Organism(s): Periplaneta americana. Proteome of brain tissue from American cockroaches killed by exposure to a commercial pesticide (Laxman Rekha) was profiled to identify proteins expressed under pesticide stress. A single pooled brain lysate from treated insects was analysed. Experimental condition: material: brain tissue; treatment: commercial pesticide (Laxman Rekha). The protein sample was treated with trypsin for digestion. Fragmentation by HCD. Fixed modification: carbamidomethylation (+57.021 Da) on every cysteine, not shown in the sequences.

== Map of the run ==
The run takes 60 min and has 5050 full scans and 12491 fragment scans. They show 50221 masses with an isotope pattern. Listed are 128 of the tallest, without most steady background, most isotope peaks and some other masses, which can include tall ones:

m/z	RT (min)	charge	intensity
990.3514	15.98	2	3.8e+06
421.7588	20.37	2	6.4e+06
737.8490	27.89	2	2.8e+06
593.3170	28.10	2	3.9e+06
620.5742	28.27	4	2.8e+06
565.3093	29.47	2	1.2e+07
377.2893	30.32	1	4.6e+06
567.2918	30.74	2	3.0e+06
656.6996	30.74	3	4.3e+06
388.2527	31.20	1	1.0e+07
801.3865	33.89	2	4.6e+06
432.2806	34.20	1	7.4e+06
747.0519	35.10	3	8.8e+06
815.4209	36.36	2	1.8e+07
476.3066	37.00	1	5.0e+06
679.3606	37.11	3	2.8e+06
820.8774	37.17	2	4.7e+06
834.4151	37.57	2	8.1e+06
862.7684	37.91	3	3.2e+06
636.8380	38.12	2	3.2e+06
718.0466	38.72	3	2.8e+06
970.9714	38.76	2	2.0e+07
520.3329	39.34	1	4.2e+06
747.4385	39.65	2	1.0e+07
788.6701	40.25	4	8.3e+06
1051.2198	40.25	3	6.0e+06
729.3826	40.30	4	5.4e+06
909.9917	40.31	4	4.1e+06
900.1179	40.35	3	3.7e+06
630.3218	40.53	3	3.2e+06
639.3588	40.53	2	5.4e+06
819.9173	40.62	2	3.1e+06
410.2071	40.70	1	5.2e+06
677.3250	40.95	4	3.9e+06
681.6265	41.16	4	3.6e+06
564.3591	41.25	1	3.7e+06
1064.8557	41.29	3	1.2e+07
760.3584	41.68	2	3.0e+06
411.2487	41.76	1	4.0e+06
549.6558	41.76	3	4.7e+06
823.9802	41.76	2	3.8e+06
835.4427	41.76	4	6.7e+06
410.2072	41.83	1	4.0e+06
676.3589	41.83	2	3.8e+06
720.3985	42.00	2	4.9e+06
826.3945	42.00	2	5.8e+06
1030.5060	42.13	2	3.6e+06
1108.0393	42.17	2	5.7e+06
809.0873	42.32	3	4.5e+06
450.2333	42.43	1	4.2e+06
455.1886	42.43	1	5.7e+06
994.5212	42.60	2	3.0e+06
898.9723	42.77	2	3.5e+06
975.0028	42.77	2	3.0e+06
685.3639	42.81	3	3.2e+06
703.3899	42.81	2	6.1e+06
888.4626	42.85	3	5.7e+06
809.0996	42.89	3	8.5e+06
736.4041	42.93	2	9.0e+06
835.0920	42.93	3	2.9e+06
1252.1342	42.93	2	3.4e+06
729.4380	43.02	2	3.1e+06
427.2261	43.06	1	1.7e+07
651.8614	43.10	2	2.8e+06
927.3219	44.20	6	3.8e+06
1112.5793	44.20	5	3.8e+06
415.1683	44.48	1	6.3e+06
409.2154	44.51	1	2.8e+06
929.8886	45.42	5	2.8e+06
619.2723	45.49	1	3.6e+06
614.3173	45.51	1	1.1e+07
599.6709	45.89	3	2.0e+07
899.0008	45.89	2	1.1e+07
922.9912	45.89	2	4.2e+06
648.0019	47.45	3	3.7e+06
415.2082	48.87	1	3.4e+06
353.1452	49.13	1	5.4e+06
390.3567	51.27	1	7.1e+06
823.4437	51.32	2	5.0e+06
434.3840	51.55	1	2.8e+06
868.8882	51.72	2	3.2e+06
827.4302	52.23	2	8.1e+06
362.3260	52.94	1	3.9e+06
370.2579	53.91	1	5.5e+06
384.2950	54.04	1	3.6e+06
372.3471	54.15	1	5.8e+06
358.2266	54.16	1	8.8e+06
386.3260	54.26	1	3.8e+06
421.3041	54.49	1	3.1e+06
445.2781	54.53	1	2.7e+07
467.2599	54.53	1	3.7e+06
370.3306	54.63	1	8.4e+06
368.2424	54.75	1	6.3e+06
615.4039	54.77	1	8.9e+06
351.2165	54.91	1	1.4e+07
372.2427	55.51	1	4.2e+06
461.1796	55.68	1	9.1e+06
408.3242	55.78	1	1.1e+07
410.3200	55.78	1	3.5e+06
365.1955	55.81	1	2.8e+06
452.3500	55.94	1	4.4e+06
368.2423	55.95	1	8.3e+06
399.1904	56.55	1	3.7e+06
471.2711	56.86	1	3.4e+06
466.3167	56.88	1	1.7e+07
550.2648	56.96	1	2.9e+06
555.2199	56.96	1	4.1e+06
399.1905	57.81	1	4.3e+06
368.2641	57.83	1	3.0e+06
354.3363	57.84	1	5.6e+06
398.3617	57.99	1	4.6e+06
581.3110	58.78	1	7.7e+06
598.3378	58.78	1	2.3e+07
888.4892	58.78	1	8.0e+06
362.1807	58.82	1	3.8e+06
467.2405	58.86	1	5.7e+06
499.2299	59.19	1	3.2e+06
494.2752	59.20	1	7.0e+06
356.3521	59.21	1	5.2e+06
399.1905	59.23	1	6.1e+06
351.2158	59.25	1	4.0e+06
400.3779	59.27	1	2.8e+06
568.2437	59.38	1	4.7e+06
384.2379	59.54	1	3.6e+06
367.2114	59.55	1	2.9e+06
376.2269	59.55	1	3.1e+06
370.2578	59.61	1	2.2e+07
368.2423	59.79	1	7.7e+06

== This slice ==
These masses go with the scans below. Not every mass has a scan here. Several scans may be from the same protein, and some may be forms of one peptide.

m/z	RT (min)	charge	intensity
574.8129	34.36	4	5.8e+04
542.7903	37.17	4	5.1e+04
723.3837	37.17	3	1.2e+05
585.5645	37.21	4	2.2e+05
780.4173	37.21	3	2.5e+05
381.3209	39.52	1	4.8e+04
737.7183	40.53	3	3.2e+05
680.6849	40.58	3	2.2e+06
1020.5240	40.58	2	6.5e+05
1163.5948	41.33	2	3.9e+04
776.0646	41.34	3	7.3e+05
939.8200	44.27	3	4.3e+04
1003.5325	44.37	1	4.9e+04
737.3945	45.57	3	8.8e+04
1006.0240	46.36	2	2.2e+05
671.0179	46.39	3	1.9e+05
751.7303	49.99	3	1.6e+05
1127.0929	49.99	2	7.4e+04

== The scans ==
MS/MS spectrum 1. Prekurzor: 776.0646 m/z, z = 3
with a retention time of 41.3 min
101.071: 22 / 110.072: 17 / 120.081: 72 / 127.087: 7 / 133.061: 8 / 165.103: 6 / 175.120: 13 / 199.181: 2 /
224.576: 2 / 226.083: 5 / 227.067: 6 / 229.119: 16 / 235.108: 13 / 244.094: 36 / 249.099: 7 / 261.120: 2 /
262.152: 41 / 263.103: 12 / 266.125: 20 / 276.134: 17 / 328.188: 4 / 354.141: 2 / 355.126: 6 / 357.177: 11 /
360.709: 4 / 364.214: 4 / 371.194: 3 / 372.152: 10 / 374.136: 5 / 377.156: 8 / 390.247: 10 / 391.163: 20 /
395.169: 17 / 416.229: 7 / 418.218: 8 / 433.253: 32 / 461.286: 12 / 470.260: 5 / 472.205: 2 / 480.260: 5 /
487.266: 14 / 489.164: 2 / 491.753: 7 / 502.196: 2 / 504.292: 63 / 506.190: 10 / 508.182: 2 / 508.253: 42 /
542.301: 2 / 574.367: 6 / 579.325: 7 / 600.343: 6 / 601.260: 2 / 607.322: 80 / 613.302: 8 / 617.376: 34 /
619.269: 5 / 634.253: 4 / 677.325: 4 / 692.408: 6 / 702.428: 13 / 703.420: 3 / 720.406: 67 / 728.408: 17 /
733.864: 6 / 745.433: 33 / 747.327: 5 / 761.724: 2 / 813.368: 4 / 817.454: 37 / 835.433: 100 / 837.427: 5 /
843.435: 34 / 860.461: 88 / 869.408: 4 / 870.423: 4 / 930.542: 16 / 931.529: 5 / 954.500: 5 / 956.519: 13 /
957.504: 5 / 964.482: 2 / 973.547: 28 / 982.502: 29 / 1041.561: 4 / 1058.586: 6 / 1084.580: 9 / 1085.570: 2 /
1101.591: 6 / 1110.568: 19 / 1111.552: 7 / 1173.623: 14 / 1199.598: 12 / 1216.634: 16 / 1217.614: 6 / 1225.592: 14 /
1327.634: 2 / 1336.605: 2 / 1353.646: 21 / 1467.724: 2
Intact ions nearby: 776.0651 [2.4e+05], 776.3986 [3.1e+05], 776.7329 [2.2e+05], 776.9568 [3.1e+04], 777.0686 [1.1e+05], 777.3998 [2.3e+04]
Assignments:
mz,ion
175.12,y1
262.15,y2
433.25,y3
504.29,y4
617.38,y5
745.43,y6
860.46,y7
973.55,y8
1216.63,y10
266.13,b2
395.17,b3
508.25,b4
607.32,b5
720.41,b6
360.71,b6^2
835.43,b7
418.22,b7^2
982.50,b8
491.75,b8^2
1110.57,b9
1225.59,b10
613.30,b10^2
1353.65,b11
677.33,b11^2
733.86,b12^2
416.23,y3-NH3
600.34,y5-NH3
728.41,y6-NH3
364.21,y6-H2O^2
843.44,y7-NH3
956.52,y8-NH3
1084.58,y9-NH3
542.30,y9-H2O^2
1199.60,y10-NH3
957.50,y16-H2O^2
249.10,b2-NH3
377.16,b3-H2O
964.48,b8-H2O
480.26,a4
579.33,a5
692.41,a6
229.12,internal ID
235.11,internal DF-CO
244.09,internal QD
263.10,internal DF
276.13,internal FQ
328.19,internal VID
357.18,internal DQI
371.19,internal QEI
372.15,internal QDQ
391.16,internal DFQ
470.26,internal QEIV
472.21,internal DQID
506.19,internal DFQD
101.07,immonium Q
110.07,immonium H
120.08,immonium F
Candidate: HQEIVIDFQDQIDQLAK(+43.01)SR
Probability correct: 0.90
Lower-ranked matches: nothing close
Source protein: Paramyosin (A0A2P0XJ16)

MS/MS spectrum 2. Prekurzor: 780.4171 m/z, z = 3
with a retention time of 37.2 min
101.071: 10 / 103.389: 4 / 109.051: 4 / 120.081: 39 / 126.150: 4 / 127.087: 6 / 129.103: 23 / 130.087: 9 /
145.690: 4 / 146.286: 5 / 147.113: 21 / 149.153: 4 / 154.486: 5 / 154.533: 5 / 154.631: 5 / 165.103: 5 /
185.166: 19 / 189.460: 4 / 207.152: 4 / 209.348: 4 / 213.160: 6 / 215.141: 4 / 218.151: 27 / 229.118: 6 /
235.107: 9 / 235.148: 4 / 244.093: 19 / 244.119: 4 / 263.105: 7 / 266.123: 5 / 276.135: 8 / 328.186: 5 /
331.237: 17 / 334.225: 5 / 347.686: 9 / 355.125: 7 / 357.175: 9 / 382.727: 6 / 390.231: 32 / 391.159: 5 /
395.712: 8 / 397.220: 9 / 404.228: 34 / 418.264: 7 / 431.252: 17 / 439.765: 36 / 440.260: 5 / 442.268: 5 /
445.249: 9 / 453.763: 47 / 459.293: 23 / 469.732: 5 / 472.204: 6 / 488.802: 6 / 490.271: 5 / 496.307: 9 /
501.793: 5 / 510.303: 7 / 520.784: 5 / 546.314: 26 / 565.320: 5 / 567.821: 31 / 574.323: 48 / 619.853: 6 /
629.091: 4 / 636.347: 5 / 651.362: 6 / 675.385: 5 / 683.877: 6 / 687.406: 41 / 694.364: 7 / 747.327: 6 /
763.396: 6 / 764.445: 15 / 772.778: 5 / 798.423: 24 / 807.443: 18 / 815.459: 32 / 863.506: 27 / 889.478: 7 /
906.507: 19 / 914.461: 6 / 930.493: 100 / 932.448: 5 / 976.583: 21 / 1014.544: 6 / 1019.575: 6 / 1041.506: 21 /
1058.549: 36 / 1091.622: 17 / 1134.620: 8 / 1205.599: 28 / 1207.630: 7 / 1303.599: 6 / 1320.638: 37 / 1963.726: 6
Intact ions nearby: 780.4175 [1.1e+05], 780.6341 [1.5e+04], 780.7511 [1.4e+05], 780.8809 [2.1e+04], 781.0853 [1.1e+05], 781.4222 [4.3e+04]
Assignments:
mz,ion
147.11,y1
218.15,y2
331.24,y3
459.29,y4
574.32,y5
687.41,y6
815.46,y7
930.49,y8
1058.55,y9
1205.60,y10
1320.64,y11
565.32,b4
694.36,b5
347.69,b5^2
807.44,b6
404.23,b6^2
906.51,b7
453.76,b7^2
510.30,b8^2
1134.62,b9
567.82,b9^2
129.10,y1-H2O
130.09,y1-NH3
442.27,y4-NH3
798.42,y7-NH3
1041.51,y9-NH3
1303.60,y11-NH3
395.71,b6-NH3^2
889.48,b7-NH3
445.25,b7-NH3^2
501.79,b8-NH3^2
932.45,b15-NH3^2
185.17,internal IV-CO
213.16,internal IV
229.12,internal ID
235.11,internal DF-CO
244.09,internal QD
263.11,internal DF
266.12,internal HQ
276.14,internal FQ
328.19,internal VID
357.18,internal DQI
391.16,internal DFQ
472.20,internal DQID
101.07,immonium Q
120.08,immonium F
Candidate: KK(+43.01)HQEIVIDFQDQIDQLAK
Probability correct: 0.55
Lower-ranked matches: K(+43.01)KHQEIVIDFQDQIDQLAK 0.35
The peaks do not settle the modification site.
Source protein: Paramyosin (A0A2P0XJ16)

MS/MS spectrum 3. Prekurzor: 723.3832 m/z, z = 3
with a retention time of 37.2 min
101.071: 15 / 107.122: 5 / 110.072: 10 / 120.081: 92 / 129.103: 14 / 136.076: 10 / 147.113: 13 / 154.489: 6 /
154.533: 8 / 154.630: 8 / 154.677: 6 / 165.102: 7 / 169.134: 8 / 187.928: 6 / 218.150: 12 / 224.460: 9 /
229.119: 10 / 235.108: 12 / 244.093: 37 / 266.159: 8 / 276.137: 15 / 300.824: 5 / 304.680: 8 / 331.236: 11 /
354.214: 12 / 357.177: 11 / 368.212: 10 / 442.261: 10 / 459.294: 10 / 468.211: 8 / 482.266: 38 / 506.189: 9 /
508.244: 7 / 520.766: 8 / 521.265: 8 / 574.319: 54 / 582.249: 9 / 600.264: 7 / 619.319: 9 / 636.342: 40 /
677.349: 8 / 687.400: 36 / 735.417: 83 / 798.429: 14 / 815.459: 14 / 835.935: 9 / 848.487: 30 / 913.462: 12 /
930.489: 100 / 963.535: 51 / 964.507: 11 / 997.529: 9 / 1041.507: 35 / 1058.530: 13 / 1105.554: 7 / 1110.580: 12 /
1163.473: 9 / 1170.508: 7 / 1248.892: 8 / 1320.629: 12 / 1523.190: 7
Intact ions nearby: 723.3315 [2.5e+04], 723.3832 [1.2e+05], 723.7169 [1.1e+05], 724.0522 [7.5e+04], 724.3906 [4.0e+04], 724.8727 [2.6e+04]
Assignments:
mz,ion
147.11,y1
218.15,y2
331.24,y3
459.29,y4
574.32,y5
687.40,y6
815.46,y7
930.49,y8
1058.53,y9
1320.63,y11
266.16,b2
636.34,b5
735.42,b6
368.21,b6^2
848.49,b7
963.54,b8
482.27,b8^2
1110.58,b9
677.35,b11^2
129.10,y1-H2O
442.26,y4-NH3
798.43,y7-NH3
913.46,y8-NH3
1041.51,y9-NH3
520.77,y9-H2O^2
521.27,y9-NH3^2
619.32,b5-NH3
229.12,internal ID
244.09,internal QD
276.14,internal FQ
357.18,internal DQI
506.19,internal DFQD
101.07,immonium Q
110.07,immonium H
120.08,immonium F
Candidate: KHQEIVIDFQDQIDQLAK
Probability correct: 0.99
Lower-ranked matches: nothing close
Source protein: Paramyosin (A0A2P0XJ16)

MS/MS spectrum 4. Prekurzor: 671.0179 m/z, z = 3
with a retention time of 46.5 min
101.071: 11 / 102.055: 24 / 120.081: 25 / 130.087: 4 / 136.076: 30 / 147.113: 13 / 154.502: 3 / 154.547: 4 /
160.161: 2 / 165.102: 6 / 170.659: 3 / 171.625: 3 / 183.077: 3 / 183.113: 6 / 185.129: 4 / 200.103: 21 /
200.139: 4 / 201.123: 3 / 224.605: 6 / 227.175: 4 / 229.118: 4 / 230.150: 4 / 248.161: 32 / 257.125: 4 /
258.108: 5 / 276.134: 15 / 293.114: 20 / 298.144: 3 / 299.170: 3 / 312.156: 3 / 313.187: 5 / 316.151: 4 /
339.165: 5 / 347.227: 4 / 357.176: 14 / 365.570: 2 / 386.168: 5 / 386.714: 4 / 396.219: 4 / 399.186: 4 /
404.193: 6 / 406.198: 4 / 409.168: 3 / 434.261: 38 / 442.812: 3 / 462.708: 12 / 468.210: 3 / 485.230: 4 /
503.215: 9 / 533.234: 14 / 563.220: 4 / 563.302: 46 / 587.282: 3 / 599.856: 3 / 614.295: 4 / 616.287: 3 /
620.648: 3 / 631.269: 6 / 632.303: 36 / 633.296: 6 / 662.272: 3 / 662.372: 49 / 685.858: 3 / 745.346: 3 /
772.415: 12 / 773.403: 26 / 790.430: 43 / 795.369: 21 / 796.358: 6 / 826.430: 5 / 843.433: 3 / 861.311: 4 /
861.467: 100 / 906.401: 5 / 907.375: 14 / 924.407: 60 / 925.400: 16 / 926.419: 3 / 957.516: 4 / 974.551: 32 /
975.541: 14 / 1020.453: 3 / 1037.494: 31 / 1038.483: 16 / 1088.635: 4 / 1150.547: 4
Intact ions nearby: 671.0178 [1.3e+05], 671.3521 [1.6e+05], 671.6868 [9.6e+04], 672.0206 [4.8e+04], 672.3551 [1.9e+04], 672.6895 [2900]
Assignments:
mz,ion
147.11,y1
248.16,y2
347.23,y3
434.26,y4
563.30,y5
662.37,y6
790.43,y7
861.47,y8
974.55,y9
276.13,b2
404.19,b3
533.23,b4
632.30,b5
795.37,b6
924.41,b7
1037.49,b8
130.09,y1-NH3
230.15,y2-H2O
772.42,y7-H2O
773.40,y7-NH3
386.71,y7-H2O^2
957.52,y9-NH3
614.30,b5-H2O
906.40,b7-H2O
907.38,b7-NH3
183.11,internal VT-H2O
185.13,internal LA
200.10,internal AQ
201.12,internal VT
227.18,internal LL
229.12,internal EV
257.13,internal QQ
258.11,internal QE
293.11,internal YE
299.17,internal AQV
313.19,internal LAQ
316.15,internal VES
339.17,internal QEV-H2O
357.18,internal QEV
386.17,internal QQE
406.20,internal YEL
101.07,immonium Q
102.06,immonium E
120.08,immonium F
136.08,immonium Y
Candidate: FQQEVYELLAQVESVTK
Probability correct: 0.99
Lower-ranked matches: nothing close
Source protein: Paramyosin (A0A2P0XJ16)

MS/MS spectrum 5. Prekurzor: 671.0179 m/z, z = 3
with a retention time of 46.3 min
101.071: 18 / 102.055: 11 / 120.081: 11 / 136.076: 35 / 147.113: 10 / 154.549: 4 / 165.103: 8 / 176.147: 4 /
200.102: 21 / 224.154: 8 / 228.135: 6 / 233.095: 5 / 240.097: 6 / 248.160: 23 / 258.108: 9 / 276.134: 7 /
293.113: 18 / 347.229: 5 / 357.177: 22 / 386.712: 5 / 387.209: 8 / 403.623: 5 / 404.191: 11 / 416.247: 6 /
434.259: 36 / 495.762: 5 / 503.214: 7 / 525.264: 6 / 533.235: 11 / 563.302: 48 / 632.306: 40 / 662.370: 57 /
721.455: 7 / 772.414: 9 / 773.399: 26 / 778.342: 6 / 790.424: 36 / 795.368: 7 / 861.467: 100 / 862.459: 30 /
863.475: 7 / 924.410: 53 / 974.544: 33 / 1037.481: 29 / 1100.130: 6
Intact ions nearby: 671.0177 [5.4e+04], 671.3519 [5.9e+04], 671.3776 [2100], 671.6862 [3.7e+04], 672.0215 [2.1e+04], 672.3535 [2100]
Same precursor as scan 4 and at about the same time. The peaks in common include that scan's y2, y3, y4, y5, y6, y7, y8 and y9.
Assignments:
mz,ion
147.11,y1
248.16,y2
347.23,y3
434.26,y4
563.30,y5
662.37,y6
790.42,y7
861.47,y8
974.54,y9
276.13,b2
404.19,b3
533.24,b4
632.31,b5
795.37,b6
924.41,b7
1037.48,b8
416.25,y4-H2O
772.41,y7-H2O
773.40,y7-NH3
386.71,y7-H2O^2
387.21,y7-NH3^2
778.34,b6-NH3
200.10,internal AQ
228.14,internal QV
240.10,internal QE-H2O
258.11,internal QE
293.11,internal YE
357.18,internal QEV
101.07,immonium Q
102.06,immonium E
120.08,immonium F
136.08,immonium Y
Candidate: FQQEVYELLAQVESVTK
Probability correct: 0.99
Lower-ranked matches: nothing close
Source protein: Paramyosin (A0A2P0XJ16)

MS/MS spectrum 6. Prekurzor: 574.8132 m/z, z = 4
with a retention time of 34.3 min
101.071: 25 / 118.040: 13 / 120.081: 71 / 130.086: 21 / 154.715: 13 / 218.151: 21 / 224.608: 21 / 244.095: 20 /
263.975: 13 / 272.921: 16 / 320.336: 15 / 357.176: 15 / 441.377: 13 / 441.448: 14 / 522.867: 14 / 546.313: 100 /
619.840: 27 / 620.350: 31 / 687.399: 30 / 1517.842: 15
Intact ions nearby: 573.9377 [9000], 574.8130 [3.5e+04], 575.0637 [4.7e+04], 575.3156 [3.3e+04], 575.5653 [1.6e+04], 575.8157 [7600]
Relative to scan 3, this peptide measures about 128.10 Da heavier. The peaks in common include scan 3's y2 and y6. Moved by the same mass, divided by the ion's charge: that scan's b8^2 to 546.31 (b9^2 here).
Assignments:
mz,ion
218.15,y2
687.40,y6
546.31,b9^2
619.84,b10^2
130.09,y1-NH3
244.10,internal QD
357.18,internal DQI
101.07,immonium Q
120.08,immonium F
Candidate: KKHQEIVIDFQDQIDQLAK
Probability correct: 0.60
Lower-ranked matches: nothing close
Source protein: Paramyosin (A0A2P0XJ16), if the peptide is right

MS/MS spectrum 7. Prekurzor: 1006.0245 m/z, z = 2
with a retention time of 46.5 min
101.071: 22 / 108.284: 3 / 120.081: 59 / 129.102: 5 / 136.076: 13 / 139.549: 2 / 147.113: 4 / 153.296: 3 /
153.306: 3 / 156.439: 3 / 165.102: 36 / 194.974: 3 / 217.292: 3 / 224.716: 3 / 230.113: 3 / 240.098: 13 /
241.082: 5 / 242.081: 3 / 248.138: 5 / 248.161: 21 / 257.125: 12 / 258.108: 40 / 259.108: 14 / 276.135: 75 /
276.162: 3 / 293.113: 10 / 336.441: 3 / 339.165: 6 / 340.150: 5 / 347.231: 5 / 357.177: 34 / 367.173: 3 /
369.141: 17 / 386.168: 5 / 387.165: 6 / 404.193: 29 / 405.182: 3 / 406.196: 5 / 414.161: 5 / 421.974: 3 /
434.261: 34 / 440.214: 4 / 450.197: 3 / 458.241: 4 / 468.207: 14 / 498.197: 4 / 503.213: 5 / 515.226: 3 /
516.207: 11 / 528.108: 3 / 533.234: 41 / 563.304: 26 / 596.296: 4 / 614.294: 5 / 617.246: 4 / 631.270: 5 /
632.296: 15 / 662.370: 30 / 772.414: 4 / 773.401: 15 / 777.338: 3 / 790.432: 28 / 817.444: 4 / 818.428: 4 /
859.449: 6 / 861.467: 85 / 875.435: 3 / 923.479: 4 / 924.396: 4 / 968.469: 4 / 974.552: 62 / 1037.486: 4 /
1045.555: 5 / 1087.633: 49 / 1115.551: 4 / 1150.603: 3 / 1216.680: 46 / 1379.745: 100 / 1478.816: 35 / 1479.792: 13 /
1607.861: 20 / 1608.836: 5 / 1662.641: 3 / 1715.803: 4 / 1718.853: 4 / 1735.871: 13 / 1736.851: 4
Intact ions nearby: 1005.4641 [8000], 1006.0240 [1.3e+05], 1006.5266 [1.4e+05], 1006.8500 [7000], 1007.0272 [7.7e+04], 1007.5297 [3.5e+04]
Same neutral mass as scan 4, in a different charge state and at about the same time. Shared peaks include that scan's y2, y3, y4, y5, y6, y7, y8 and y9.
Assignments:
mz,ion
147.11,y1
248.16,y2
347.23,y3
434.26,y4
563.30,y5
662.37,y6
790.43,y7
861.47,y8
974.55,y9
1087.63,y10
1216.68,y11
1379.75,y12
1478.82,y13
1607.86,y14
276.14,b2
404.19,b3
533.23,b4
632.30,b5
924.40,b7
1037.49,b8
129.10,y1-H2O
772.41,y7-H2O
773.40,y7-NH3
859.45,y15-H2O^2
923.48,y16-H2O^2
259.11,b2-NH3
387.17,b3-NH3
515.23,b4-H2O
516.21,b4-NH3
614.29,b5-H2O
248.14,a2
230.11,internal QE-CO
240.10,internal QE-H2O
257.13,internal QQ
258.11,internal QE
293.11,internal YE
339.17,internal QEV-H2O
357.18,internal QEV
386.17,internal QQE
406.20,internal YEL
101.07,immonium Q
120.08,immonium F
136.08,immonium Y
Candidate: FQQEVYELLAQVESVTK
Probability correct: 0.99
Lower-ranked matches: nothing close
Source protein: Paramyosin (A0A2P0XJ16)

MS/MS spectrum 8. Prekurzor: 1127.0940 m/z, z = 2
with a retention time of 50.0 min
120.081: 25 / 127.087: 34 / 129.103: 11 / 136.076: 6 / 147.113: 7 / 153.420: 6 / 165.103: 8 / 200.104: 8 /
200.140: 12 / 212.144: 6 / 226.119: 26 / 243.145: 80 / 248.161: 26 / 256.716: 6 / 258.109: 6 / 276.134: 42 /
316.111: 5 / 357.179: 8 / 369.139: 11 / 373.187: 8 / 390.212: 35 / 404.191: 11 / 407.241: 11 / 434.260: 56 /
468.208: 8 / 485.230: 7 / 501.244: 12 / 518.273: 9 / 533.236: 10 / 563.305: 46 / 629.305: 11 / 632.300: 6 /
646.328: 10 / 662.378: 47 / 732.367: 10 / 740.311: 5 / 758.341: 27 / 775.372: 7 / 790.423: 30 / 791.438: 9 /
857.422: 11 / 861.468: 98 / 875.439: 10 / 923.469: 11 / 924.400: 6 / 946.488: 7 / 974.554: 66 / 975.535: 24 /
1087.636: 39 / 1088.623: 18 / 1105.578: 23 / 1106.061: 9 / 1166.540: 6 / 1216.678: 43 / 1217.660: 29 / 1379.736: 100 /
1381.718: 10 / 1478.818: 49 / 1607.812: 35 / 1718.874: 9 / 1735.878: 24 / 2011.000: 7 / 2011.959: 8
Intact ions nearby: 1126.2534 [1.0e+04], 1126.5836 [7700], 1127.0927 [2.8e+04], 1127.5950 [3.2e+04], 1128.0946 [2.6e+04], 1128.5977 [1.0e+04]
Relative to scan 7, this peptide measures about 242.14 Da heavier. Shared peaks include scan 7's y6, y7, y8, y9, y10, y11, y12 and y13. Moved by the same mass: scan 7's b2 to 518.27 (b4 here), b3 to 646.33 (b5 here), b4 to 775.37 (b6 here), b7 to 1166.54 (b9 here).
Assignments:
mz,ion
147.11,y1
248.16,y2
434.26,y4
563.31,y5
662.38,y6
790.42,y7
861.47,y8
974.55,y9
1087.64,y10
1216.68,y11
1379.74,y12
1478.82,y13
2011.00,y17
243.15,b2
390.21,b3
518.27,b4
646.33,b5
775.37,b6
1166.54,b9
732.37,b12^2
129.10,y1-H2O
1718.87,y15-NH3
923.47,y16-H2O^2
226.12,b2-NH3
373.19,b3-NH3
501.24,b4-NH3
629.31,b5-NH3
758.34,b6-NH3
857.42,b7-NH3
200.10,internal AQ
258.11,internal QE
276.13,internal FQ
357.18,internal QEV
404.19,internal FQQ
533.24,internal FQQE
120.08,immonium F
136.08,immonium Y
Candidate: AK(+43.01)FQQEVYELLAQVESVTK
Probability correct: 0.90
Lower-ranked matches: nothing close
Source protein: Paramyosin (A0A2P0XJ16)

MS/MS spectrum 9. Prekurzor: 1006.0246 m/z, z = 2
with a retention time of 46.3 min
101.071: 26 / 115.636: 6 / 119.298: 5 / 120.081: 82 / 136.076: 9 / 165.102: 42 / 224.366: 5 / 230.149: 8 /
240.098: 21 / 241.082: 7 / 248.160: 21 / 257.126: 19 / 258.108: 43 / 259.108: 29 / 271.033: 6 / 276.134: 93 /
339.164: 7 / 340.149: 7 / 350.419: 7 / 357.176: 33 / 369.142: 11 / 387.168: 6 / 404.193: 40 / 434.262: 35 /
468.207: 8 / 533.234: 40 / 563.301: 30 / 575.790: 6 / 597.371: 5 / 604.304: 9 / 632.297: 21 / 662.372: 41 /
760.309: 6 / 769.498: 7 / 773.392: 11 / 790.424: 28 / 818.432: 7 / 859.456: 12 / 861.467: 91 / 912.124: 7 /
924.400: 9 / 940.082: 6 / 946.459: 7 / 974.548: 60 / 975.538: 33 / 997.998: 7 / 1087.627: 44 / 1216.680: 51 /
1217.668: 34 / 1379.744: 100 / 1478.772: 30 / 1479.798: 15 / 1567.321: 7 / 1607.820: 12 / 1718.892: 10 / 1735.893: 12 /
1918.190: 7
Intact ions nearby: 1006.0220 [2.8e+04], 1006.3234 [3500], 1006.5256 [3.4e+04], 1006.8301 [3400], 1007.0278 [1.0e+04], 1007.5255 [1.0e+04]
Same precursor as scan 7 and at about the same time. Shared peaks include scan 7's y5, y6, y7, y8, y9, y10, y11 and y12.
Assignments:
mz,ion
248.16,y2
434.26,y4
563.30,y5
662.37,y6
790.42,y7
861.47,y8
974.55,y9
1087.63,y10
1216.68,y11
1379.74,y12
1735.89,y15
276.13,b2
404.19,b3
533.23,b4
632.30,b5
924.40,b7
230.15,y2-H2O
773.39,y7-NH3
1718.89,y15-NH3
859.46,y15-H2O^2
259.11,b2-NH3
387.17,b3-NH3
604.30,a5
240.10,internal QE-H2O
257.13,internal QQ
258.11,internal QE
339.16,internal QEV-H2O
357.18,internal QEV
101.07,immonium Q
120.08,immonium F
136.08,immonium Y
Candidate: FQQEVYELLAQVESVTK
Probability correct: 0.99
Lower-ranked matches: nothing close
Source protein: Paramyosin (A0A2P0XJ16)

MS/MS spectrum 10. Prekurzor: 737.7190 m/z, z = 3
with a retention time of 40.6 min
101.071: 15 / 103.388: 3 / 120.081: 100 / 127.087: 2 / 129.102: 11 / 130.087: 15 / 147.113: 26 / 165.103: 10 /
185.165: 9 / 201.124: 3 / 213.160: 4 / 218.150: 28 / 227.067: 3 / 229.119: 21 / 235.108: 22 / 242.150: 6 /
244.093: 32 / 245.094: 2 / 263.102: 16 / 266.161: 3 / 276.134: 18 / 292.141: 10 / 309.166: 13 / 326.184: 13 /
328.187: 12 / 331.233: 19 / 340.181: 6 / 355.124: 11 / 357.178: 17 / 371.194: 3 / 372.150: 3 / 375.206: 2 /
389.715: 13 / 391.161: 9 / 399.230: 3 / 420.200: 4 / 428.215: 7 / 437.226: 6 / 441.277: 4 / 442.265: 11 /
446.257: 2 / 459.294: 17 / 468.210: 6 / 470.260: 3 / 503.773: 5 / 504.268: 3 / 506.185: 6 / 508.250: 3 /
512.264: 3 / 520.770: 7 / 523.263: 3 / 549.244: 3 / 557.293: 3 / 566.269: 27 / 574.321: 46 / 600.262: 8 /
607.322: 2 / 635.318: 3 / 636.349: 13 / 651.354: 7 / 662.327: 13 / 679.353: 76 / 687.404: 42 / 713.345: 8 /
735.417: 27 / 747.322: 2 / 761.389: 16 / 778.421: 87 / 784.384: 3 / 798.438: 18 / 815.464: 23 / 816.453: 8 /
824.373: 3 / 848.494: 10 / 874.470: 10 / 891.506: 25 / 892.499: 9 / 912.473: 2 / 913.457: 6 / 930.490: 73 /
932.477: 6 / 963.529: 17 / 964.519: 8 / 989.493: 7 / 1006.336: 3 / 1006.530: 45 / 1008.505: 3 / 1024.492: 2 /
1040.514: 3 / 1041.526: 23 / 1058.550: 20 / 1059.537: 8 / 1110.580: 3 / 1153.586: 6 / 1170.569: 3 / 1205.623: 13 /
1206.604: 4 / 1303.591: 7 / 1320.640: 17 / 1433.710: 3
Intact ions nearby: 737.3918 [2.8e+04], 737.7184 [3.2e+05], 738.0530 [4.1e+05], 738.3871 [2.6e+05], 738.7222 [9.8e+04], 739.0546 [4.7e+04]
Against scan 3, the neutral mass is about 43.01 Da heavier. Recurring here: scan 3's y3, y4, y5, y6, y7, y8, y9 and y11. Shifted by that mass, divided by the ion's charge: scan 3's b2 to 309.17, b5 to 679.35, b6 to 778.42, b6^2 to 389.72, b7 to 891.51.
Assignments:
mz,ion
147.11,y1
218.15,y2
331.23,y3
459.29,y4
574.32,y5
687.40,y6
815.46,y7
930.49,y8
1058.55,y9
1205.62,y10
1320.64,y11
309.17,b2
437.23,b3
566.27,b4
679.35,b5
340.18,b5^2
778.42,b6
389.72,b6^2
891.51,b7
446.26,b7^2
1006.53,b8
503.77,b8^2
129.10,y1-H2O
130.09,y1-NH3
201.12,y2-NH3
442.27,y4-NH3
557.29,y5-NH3
798.44,y7-NH3
399.23,y7-H2O^2
912.47,y8-H2O
913.46,y8-NH3
1041.53,y9-NH3
520.77,y9-H2O^2
292.14,b2-NH3
420.20,b3-NH3
549.24,b4-NH3
662.33,b5-NH3
761.39,b6-NH3
651.35,a5
185.17,internal IV-CO
213.16,internal IV
229.12,internal ID
235.11,internal DF-CO
242.15,internal QI
244.09,internal QD
263.10,internal DF
276.13,internal FQ
328.19,internal VID
357.18,internal DQI
371.19,internal QEI
372.15,internal QDQ
391.16,internal DFQ
428.22,internal DQLA
470.26,internal QEIV
506.19,internal DFQD
508.25,internal HQEI
101.07,immonium Q
120.08,immonium F
Candidate: K(+43.01)HQEIVIDFQDQIDQLAK
Probability correct: 0.70
Lower-ranked matches: (+43.01)-KHQEIVIDFQDQIDQLAK 0.20
The peaks do not settle the modification site.
Source protein: Paramyosin (A0A2P0XJ16)

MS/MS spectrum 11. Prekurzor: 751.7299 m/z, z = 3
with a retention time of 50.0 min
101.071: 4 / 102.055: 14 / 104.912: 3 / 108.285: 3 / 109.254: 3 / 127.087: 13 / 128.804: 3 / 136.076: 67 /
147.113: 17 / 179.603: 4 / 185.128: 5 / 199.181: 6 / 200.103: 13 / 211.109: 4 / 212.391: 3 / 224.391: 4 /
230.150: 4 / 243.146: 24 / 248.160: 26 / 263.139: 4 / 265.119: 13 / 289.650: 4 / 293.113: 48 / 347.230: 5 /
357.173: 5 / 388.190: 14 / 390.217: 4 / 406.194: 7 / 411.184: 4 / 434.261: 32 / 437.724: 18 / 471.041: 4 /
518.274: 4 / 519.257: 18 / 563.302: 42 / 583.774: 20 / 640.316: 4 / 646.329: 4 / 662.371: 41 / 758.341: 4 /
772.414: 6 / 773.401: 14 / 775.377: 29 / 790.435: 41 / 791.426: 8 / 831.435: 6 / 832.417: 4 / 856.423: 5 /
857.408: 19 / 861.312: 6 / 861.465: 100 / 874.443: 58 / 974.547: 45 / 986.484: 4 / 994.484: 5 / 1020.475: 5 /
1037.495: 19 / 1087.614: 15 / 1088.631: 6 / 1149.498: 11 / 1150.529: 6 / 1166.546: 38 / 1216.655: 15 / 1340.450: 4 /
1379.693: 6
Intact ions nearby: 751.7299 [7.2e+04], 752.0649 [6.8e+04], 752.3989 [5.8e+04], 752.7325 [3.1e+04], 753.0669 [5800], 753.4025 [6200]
The same neutral mass as scan 8, in a different charge state and at about the same time. A modification may sit on another residue here, which would move the fragments between the two sites. Shared peaks include that scan's y1, y2, y4, y5, y6, y7, y8 and y9.
Assignments:
mz,ion
147.11,y1
248.16,y2
347.23,y3
434.26,y4
563.30,y5
662.37,y6
790.44,y7
861.47,y8
974.55,y9
243.15,b2
390.22,b3
518.27,b4
646.33,b5
775.38,b6
388.19,b6^2
874.44,b7
437.72,b7^2
1037.50,b8
519.26,b8^2
1166.55,b9
583.77,b9^2
640.32,b10^2
230.15,y2-H2O
772.41,y7-H2O
773.40,y7-NH3
758.34,b6-NH3
856.42,b7-H2O
857.41,b7-NH3
1020.48,b8-NH3
185.13,internal LA
200.10,internal AQ
263.14,internal VY
265.12,internal YE-CO
293.11,internal YE
406.19,internal YEL
101.07,immonium Q
102.06,immonium E
136.08,immonium Y
Candidate: (+43.01)-AKFQQEVYELLAQVESVTK
Probability correct: 0.65
Lower-ranked matches: AK(+43.01)FQQEVYELLAQVESVTK 0.15
The peaks do not settle the modification site.
Source protein: Paramyosin (A0A2P0XJ16), if the peptide is right

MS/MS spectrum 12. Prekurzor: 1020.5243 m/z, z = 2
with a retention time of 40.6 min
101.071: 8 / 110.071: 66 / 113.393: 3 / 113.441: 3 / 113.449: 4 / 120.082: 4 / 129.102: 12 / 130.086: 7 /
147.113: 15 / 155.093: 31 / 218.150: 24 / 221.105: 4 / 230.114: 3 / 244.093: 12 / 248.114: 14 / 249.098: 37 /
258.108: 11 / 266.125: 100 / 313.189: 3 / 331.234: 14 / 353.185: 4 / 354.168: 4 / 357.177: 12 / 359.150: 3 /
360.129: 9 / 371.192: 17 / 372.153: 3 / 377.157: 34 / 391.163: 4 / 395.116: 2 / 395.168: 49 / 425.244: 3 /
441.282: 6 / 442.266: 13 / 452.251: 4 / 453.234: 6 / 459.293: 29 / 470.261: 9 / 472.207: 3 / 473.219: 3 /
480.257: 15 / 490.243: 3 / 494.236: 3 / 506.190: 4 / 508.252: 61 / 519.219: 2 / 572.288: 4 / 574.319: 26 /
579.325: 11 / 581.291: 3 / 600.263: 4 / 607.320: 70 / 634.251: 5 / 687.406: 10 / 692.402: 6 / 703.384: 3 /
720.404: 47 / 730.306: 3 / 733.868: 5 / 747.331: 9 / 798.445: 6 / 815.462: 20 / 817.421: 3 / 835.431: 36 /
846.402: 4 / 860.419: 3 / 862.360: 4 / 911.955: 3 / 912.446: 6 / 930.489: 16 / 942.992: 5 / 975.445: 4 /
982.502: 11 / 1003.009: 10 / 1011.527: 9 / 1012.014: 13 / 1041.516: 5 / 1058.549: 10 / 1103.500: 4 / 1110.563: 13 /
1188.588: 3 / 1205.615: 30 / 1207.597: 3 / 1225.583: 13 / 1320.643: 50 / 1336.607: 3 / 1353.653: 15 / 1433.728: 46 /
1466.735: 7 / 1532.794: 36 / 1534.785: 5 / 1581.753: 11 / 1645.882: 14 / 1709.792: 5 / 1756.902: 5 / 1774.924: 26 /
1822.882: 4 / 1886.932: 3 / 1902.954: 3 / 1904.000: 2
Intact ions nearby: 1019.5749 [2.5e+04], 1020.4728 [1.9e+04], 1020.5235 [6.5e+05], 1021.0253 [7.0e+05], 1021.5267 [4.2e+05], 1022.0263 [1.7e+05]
Compared with scan 3, this peptide measures about 128.09 Da lighter. Shared peaks include scan 3's y3, y4, y5, y6, y7, y8, y9 and y11. Shifted by that mass: scan 3's b5 to 508.25 (b4 here), b6 to 607.32 (b5 here), b7 to 720.40 (b6 here), b8 to 835.43 (b7 here), b9 to 982.50 (b8 here).
Assignments:
mz,ion
147.11,y1
218.15,y2
331.23,y3
459.29,y4
574.32,y5
687.41,y6
815.46,y7
930.49,y8
1058.55,y9
1205.62,y10
1320.64,y11
1433.73,y12
1532.79,y13
1645.88,y14
1774.92,y15
266.13,b2
395.17,b3
508.25,b4
607.32,b5
720.40,b6
835.43,b7
982.50,b8
1110.56,b9
1225.58,b10
1353.65,b11
1466.74,b12
733.87,b12^2
1581.75,b13
911.96,b15^2
129.10,y1-H2O
130.09,y1-NH3
441.28,y4-H2O
442.27,y4-NH3
1041.52,y9-NH3
1188.59,y10-NH3
1756.90,y15-H2O
942.99,y16-H2O^2
248.11,b2-H2O
249.10,b2-NH3
377.16,b3-H2O
490.24,b4-H2O
703.38,b6-NH3
817.42,b7-H2O
1336.61,b11-NH3
846.40,b14-H2O^2
480.26,a4
579.33,a5
1011.53,p-H2O^2
1012.01,p-NH3^2
230.11,internal QE-CO
244.09,internal QD
258.11,internal QE
313.19,internal QLA
353.19,internal QEI-H2O
357.18,internal DQI
371.19,internal QEI
372.15,internal QDQ
391.16,internal DFQ
470.26,internal QEIV
472.21,internal DQID
506.19,internal DFQD
519.22,internal FQDQ
101.07,immonium Q
110.07,immonium H
120.08,immonium F
Candidate: HQEIVIDFQDQIDQLAK
Probability correct: 0.99
Lower-ranked matches: nothing close
Source protein: Paramyosin (A0A2P0XJ16)

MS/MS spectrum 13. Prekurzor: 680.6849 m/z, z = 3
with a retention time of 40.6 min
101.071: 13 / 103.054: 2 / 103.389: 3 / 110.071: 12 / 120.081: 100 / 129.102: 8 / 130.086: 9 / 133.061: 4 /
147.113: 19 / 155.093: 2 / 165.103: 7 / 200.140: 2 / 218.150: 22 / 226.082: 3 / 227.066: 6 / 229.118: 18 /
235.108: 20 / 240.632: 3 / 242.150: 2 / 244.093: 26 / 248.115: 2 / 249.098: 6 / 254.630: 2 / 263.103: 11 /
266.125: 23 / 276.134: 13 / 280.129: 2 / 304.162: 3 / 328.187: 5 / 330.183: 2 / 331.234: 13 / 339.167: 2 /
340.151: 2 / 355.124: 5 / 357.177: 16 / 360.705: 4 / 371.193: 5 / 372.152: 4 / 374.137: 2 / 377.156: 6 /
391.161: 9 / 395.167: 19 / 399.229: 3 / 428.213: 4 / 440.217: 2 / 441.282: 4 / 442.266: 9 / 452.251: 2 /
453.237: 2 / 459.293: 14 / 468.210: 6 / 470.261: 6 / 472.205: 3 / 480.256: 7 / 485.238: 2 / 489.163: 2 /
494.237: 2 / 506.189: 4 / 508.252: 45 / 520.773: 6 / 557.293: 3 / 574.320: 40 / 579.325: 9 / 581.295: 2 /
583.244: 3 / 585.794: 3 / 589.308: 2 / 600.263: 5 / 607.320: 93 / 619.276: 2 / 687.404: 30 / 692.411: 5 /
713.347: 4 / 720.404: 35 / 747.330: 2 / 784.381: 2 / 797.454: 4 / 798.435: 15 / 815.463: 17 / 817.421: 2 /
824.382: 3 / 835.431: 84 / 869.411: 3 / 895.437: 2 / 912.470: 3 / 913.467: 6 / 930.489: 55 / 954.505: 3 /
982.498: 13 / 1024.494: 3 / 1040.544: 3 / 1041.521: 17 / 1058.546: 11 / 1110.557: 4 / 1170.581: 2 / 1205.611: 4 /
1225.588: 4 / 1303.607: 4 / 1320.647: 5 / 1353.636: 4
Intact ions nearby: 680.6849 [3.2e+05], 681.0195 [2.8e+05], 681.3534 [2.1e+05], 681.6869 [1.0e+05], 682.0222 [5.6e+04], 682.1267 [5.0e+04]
The same neutral mass as scan 12, at another charge and at about the same time. Shared peaks include scan 12's y4, y5, y6, y7, y8, y9, y10 and y11.
Assignments:
mz,ion
147.11,y1
218.15,y2
331.23,y3
459.29,y4
574.32,y5
687.40,y6
815.46,y7
930.49,y8
1058.55,y9
1205.61,y10
1320.65,y11
266.13,b2
395.17,b3
508.25,b4
254.63,b4^2
607.32,b5
304.16,b5^2
720.40,b6
360.71,b6^2
835.43,b7
982.50,b8
1110.56,b9
1225.59,b10
1353.64,b11
129.10,y1-H2O
130.09,y1-NH3
200.14,y2-H2O
441.28,y4-H2O
442.27,y4-NH3
557.29,y5-NH3
797.45,y7-H2O
798.44,y7-NH3
399.23,y7-H2O^2
912.47,y8-H2O
913.47,y8-NH3
1040.54,y9-H2O
1041.52,y9-NH3
520.77,y9-H2O^2
1303.61,y11-NH3
248.12,b2-H2O
249.10,b2-NH3
377.16,b3-H2O
589.31,b5-H2O
817.42,b7-H2O
480.26,a4
579.33,a5
692.41,a6
954.51,a8
229.12,internal ID
235.11,internal DF-CO
242.15,internal QI
244.09,internal QD
263.10,internal DF
276.13,internal FQ
328.19,internal VID
357.18,internal DQI
371.19,internal QEI
372.15,internal QDQ
391.16,internal DFQ
428.21,internal DQLA
470.26,internal QEIV
472.21,internal DQID
485.24,internal QDQI
506.19,internal DFQD
101.07,immonium Q
110.07,immonium H
120.08,immonium F
Candidate: HQEIVIDFQDQIDQLAK
Probability correct: 0.99
Lower-ranked matches: nothing close
Source protein: Paramyosin (A0A2P0XJ16)

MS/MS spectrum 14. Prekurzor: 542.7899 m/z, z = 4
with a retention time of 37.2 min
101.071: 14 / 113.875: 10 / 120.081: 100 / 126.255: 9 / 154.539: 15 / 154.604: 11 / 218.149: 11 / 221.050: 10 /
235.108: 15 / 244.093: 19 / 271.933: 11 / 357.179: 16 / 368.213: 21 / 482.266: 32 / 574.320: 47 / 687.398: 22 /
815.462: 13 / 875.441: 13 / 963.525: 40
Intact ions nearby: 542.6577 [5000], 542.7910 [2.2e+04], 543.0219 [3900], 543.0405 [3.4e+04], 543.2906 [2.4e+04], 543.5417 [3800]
Same neutral mass as scan 3, at another charge and at about the same time. Recurring here: that scan's b6^2, b8, b8^2, y2, y5, y6 and y7.
Assignments:
mz,ion
218.15,y2
574.32,y5
687.40,y6
815.46,y7
368.21,b6^2
963.53,b8
482.27,b8^2
244.09,internal QD
357.18,internal DQI
101.07,immonium Q
120.08,immonium F
Candidate: KHQEIVIDFQDQIDQLAK
Probability correct: 0.90
Lower-ranked matches: nothing close
Source protein: Paramyosin (A0A2P0XJ16)

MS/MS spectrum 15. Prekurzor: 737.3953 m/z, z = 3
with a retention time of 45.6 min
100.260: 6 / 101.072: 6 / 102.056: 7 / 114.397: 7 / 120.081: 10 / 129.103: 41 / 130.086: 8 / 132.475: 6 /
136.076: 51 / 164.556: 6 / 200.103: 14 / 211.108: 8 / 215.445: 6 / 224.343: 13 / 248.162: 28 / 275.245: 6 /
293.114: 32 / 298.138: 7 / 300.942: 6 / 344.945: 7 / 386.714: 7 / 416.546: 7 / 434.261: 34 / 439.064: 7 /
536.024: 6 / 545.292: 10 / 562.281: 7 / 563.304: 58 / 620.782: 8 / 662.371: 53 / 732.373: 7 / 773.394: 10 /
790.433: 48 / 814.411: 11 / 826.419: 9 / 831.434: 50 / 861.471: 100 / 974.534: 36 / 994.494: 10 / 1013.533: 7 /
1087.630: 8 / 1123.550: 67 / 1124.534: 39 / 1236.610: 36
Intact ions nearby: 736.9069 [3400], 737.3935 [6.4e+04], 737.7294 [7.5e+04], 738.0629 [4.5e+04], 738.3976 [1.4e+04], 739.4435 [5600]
Relative to scan 8, this peptide measures about 43.01 Da lighter. Shared peaks include that scan's y2, y4, y5, y6, y7, y8, y9 and y10. Shifted by that mass: scan 8's b6 to 732.37, b9 to 1123.55.
Assignments:
mz,ion
248.16,y2
434.26,y4
563.30,y5
662.37,y6
790.43,y7
861.47,y8
974.53,y9
1087.63,y10
732.37,b6
831.43,b7
994.49,b8
1123.55,b9
562.28,b9^2
1236.61,b10
129.10,y1-H2O
130.09,y1-NH3
545.29,y5-H2O
773.39,y7-NH3
386.71,y7-H2O^2
814.41,b7-NH3
200.10,internal AQ
293.11,internal YE
101.07,immonium Q
102.06,immonium E
120.08,immonium F
136.08,immonium Y
Candidate: AKFQQEVYELLAQVESVTK
Probability correct: 0.99
Lower-ranked matches: nothing close
Source protein: Paramyosin (A0A2P0XJ16)

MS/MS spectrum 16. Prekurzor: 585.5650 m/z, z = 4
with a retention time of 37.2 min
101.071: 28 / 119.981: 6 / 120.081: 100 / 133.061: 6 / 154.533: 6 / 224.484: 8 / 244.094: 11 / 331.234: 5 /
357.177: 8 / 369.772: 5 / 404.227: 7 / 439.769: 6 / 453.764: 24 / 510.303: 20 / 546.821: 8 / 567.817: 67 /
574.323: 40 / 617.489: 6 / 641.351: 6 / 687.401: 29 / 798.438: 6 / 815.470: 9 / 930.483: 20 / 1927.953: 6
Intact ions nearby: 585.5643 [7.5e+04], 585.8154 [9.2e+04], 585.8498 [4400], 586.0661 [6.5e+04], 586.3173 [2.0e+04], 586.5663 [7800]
Against scan 14, this peptide measures about 171.10 Da heavier. Shared peaks include scan 14's y5, y6 and y7. Moved by the same mass, divided by the ion's charge: scan 14's b6^2 to 453.76 (b7^2 here), b8^2 to 567.82 (b9^2 here).
Assignments:
mz,ion
331.23,y3
574.32,y5
687.40,y6
815.47,y7
930.48,y8
404.23,b6^2
453.76,b7^2
510.30,b8^2
567.82,b9^2
641.35,b10^2
798.44,y7-NH3
244.09,internal QD
357.18,internal DQI
101.07,immonium Q
120.08,immonium F
Candidate: KK(+43.01)HQEIVIDFQDQIDQLAK
Probability correct: 0.65
Lower-ranked matches: K(+43.01)KHQEIVIDFQDQIDQLAK 0.15; (+43.01)-KKHQEIVIDFQDQIDQLAK 0.05
The peaks do not settle the modification site.
Source protein: Paramyosin (A0A2P0XJ16)

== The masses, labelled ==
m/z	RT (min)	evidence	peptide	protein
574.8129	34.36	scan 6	KKHQEIVIDFQDQIDQLAK (uncertain)	Paramyosin (A0A2P0XJ16), if the peptide is right
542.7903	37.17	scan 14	KHQEIVIDFQDQIDQLAK	Paramyosin (A0A2P0XJ16)
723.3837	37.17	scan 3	KHQEIVIDFQDQIDQLAK	Paramyosin (A0A2P0XJ16)
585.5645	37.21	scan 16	KK(+43.01)HQEIVIDFQDQIDQLAK (site uncertain)	Paramyosin (A0A2P0XJ16)
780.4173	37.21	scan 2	KK(+43.01)HQEIVIDFQDQIDQLAK (site uncertain)	Paramyosin (A0A2P0XJ16)
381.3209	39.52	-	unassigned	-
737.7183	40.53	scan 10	K(+43.01)HQEIVIDFQDQIDQLAK (site uncertain)	Paramyosin (A0A2P0XJ16)
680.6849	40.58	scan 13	HQEIVIDFQDQIDQLAK	Paramyosin (A0A2P0XJ16)
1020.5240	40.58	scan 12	HQEIVIDFQDQIDQLAK	Paramyosin (A0A2P0XJ16)
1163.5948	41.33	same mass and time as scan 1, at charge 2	HQEIVIDFQDQIDQLAK(+43.01)SR	Paramyosin (A0A2P0XJ16)
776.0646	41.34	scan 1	HQEIVIDFQDQIDQLAK(+43.01)SR	Paramyosin (A0A2P0XJ16)
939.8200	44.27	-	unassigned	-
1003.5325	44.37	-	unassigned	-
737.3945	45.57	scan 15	AKFQQEVYELLAQVESVTK	Paramyosin (A0A2P0XJ16)
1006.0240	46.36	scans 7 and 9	FQQEVYELLAQVESVTK	Paramyosin (A0A2P0XJ16)
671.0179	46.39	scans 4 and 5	FQQEVYELLAQVESVTK	Paramyosin (A0A2P0XJ16)
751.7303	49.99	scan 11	(+43.01)-AKFQQEVYELLAQVESVTK (uncertain)	Paramyosin (A0A2P0XJ16), if the peptide is right
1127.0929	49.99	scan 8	AK(+43.01)FQQEVYELLAQVESVTK	Paramyosin (A0A2P0XJ16)

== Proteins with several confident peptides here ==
- Scans 1, 2, 3, 4, 5, 7, 8, 9, 10, 12, 13, 14, 15 and 16: 6 peptides of Paramyosin (A0A2P0XJ16). These scans cover residues 121-141 and 149-167 of its 882 residues. Scans 6 and 11 may belong here too.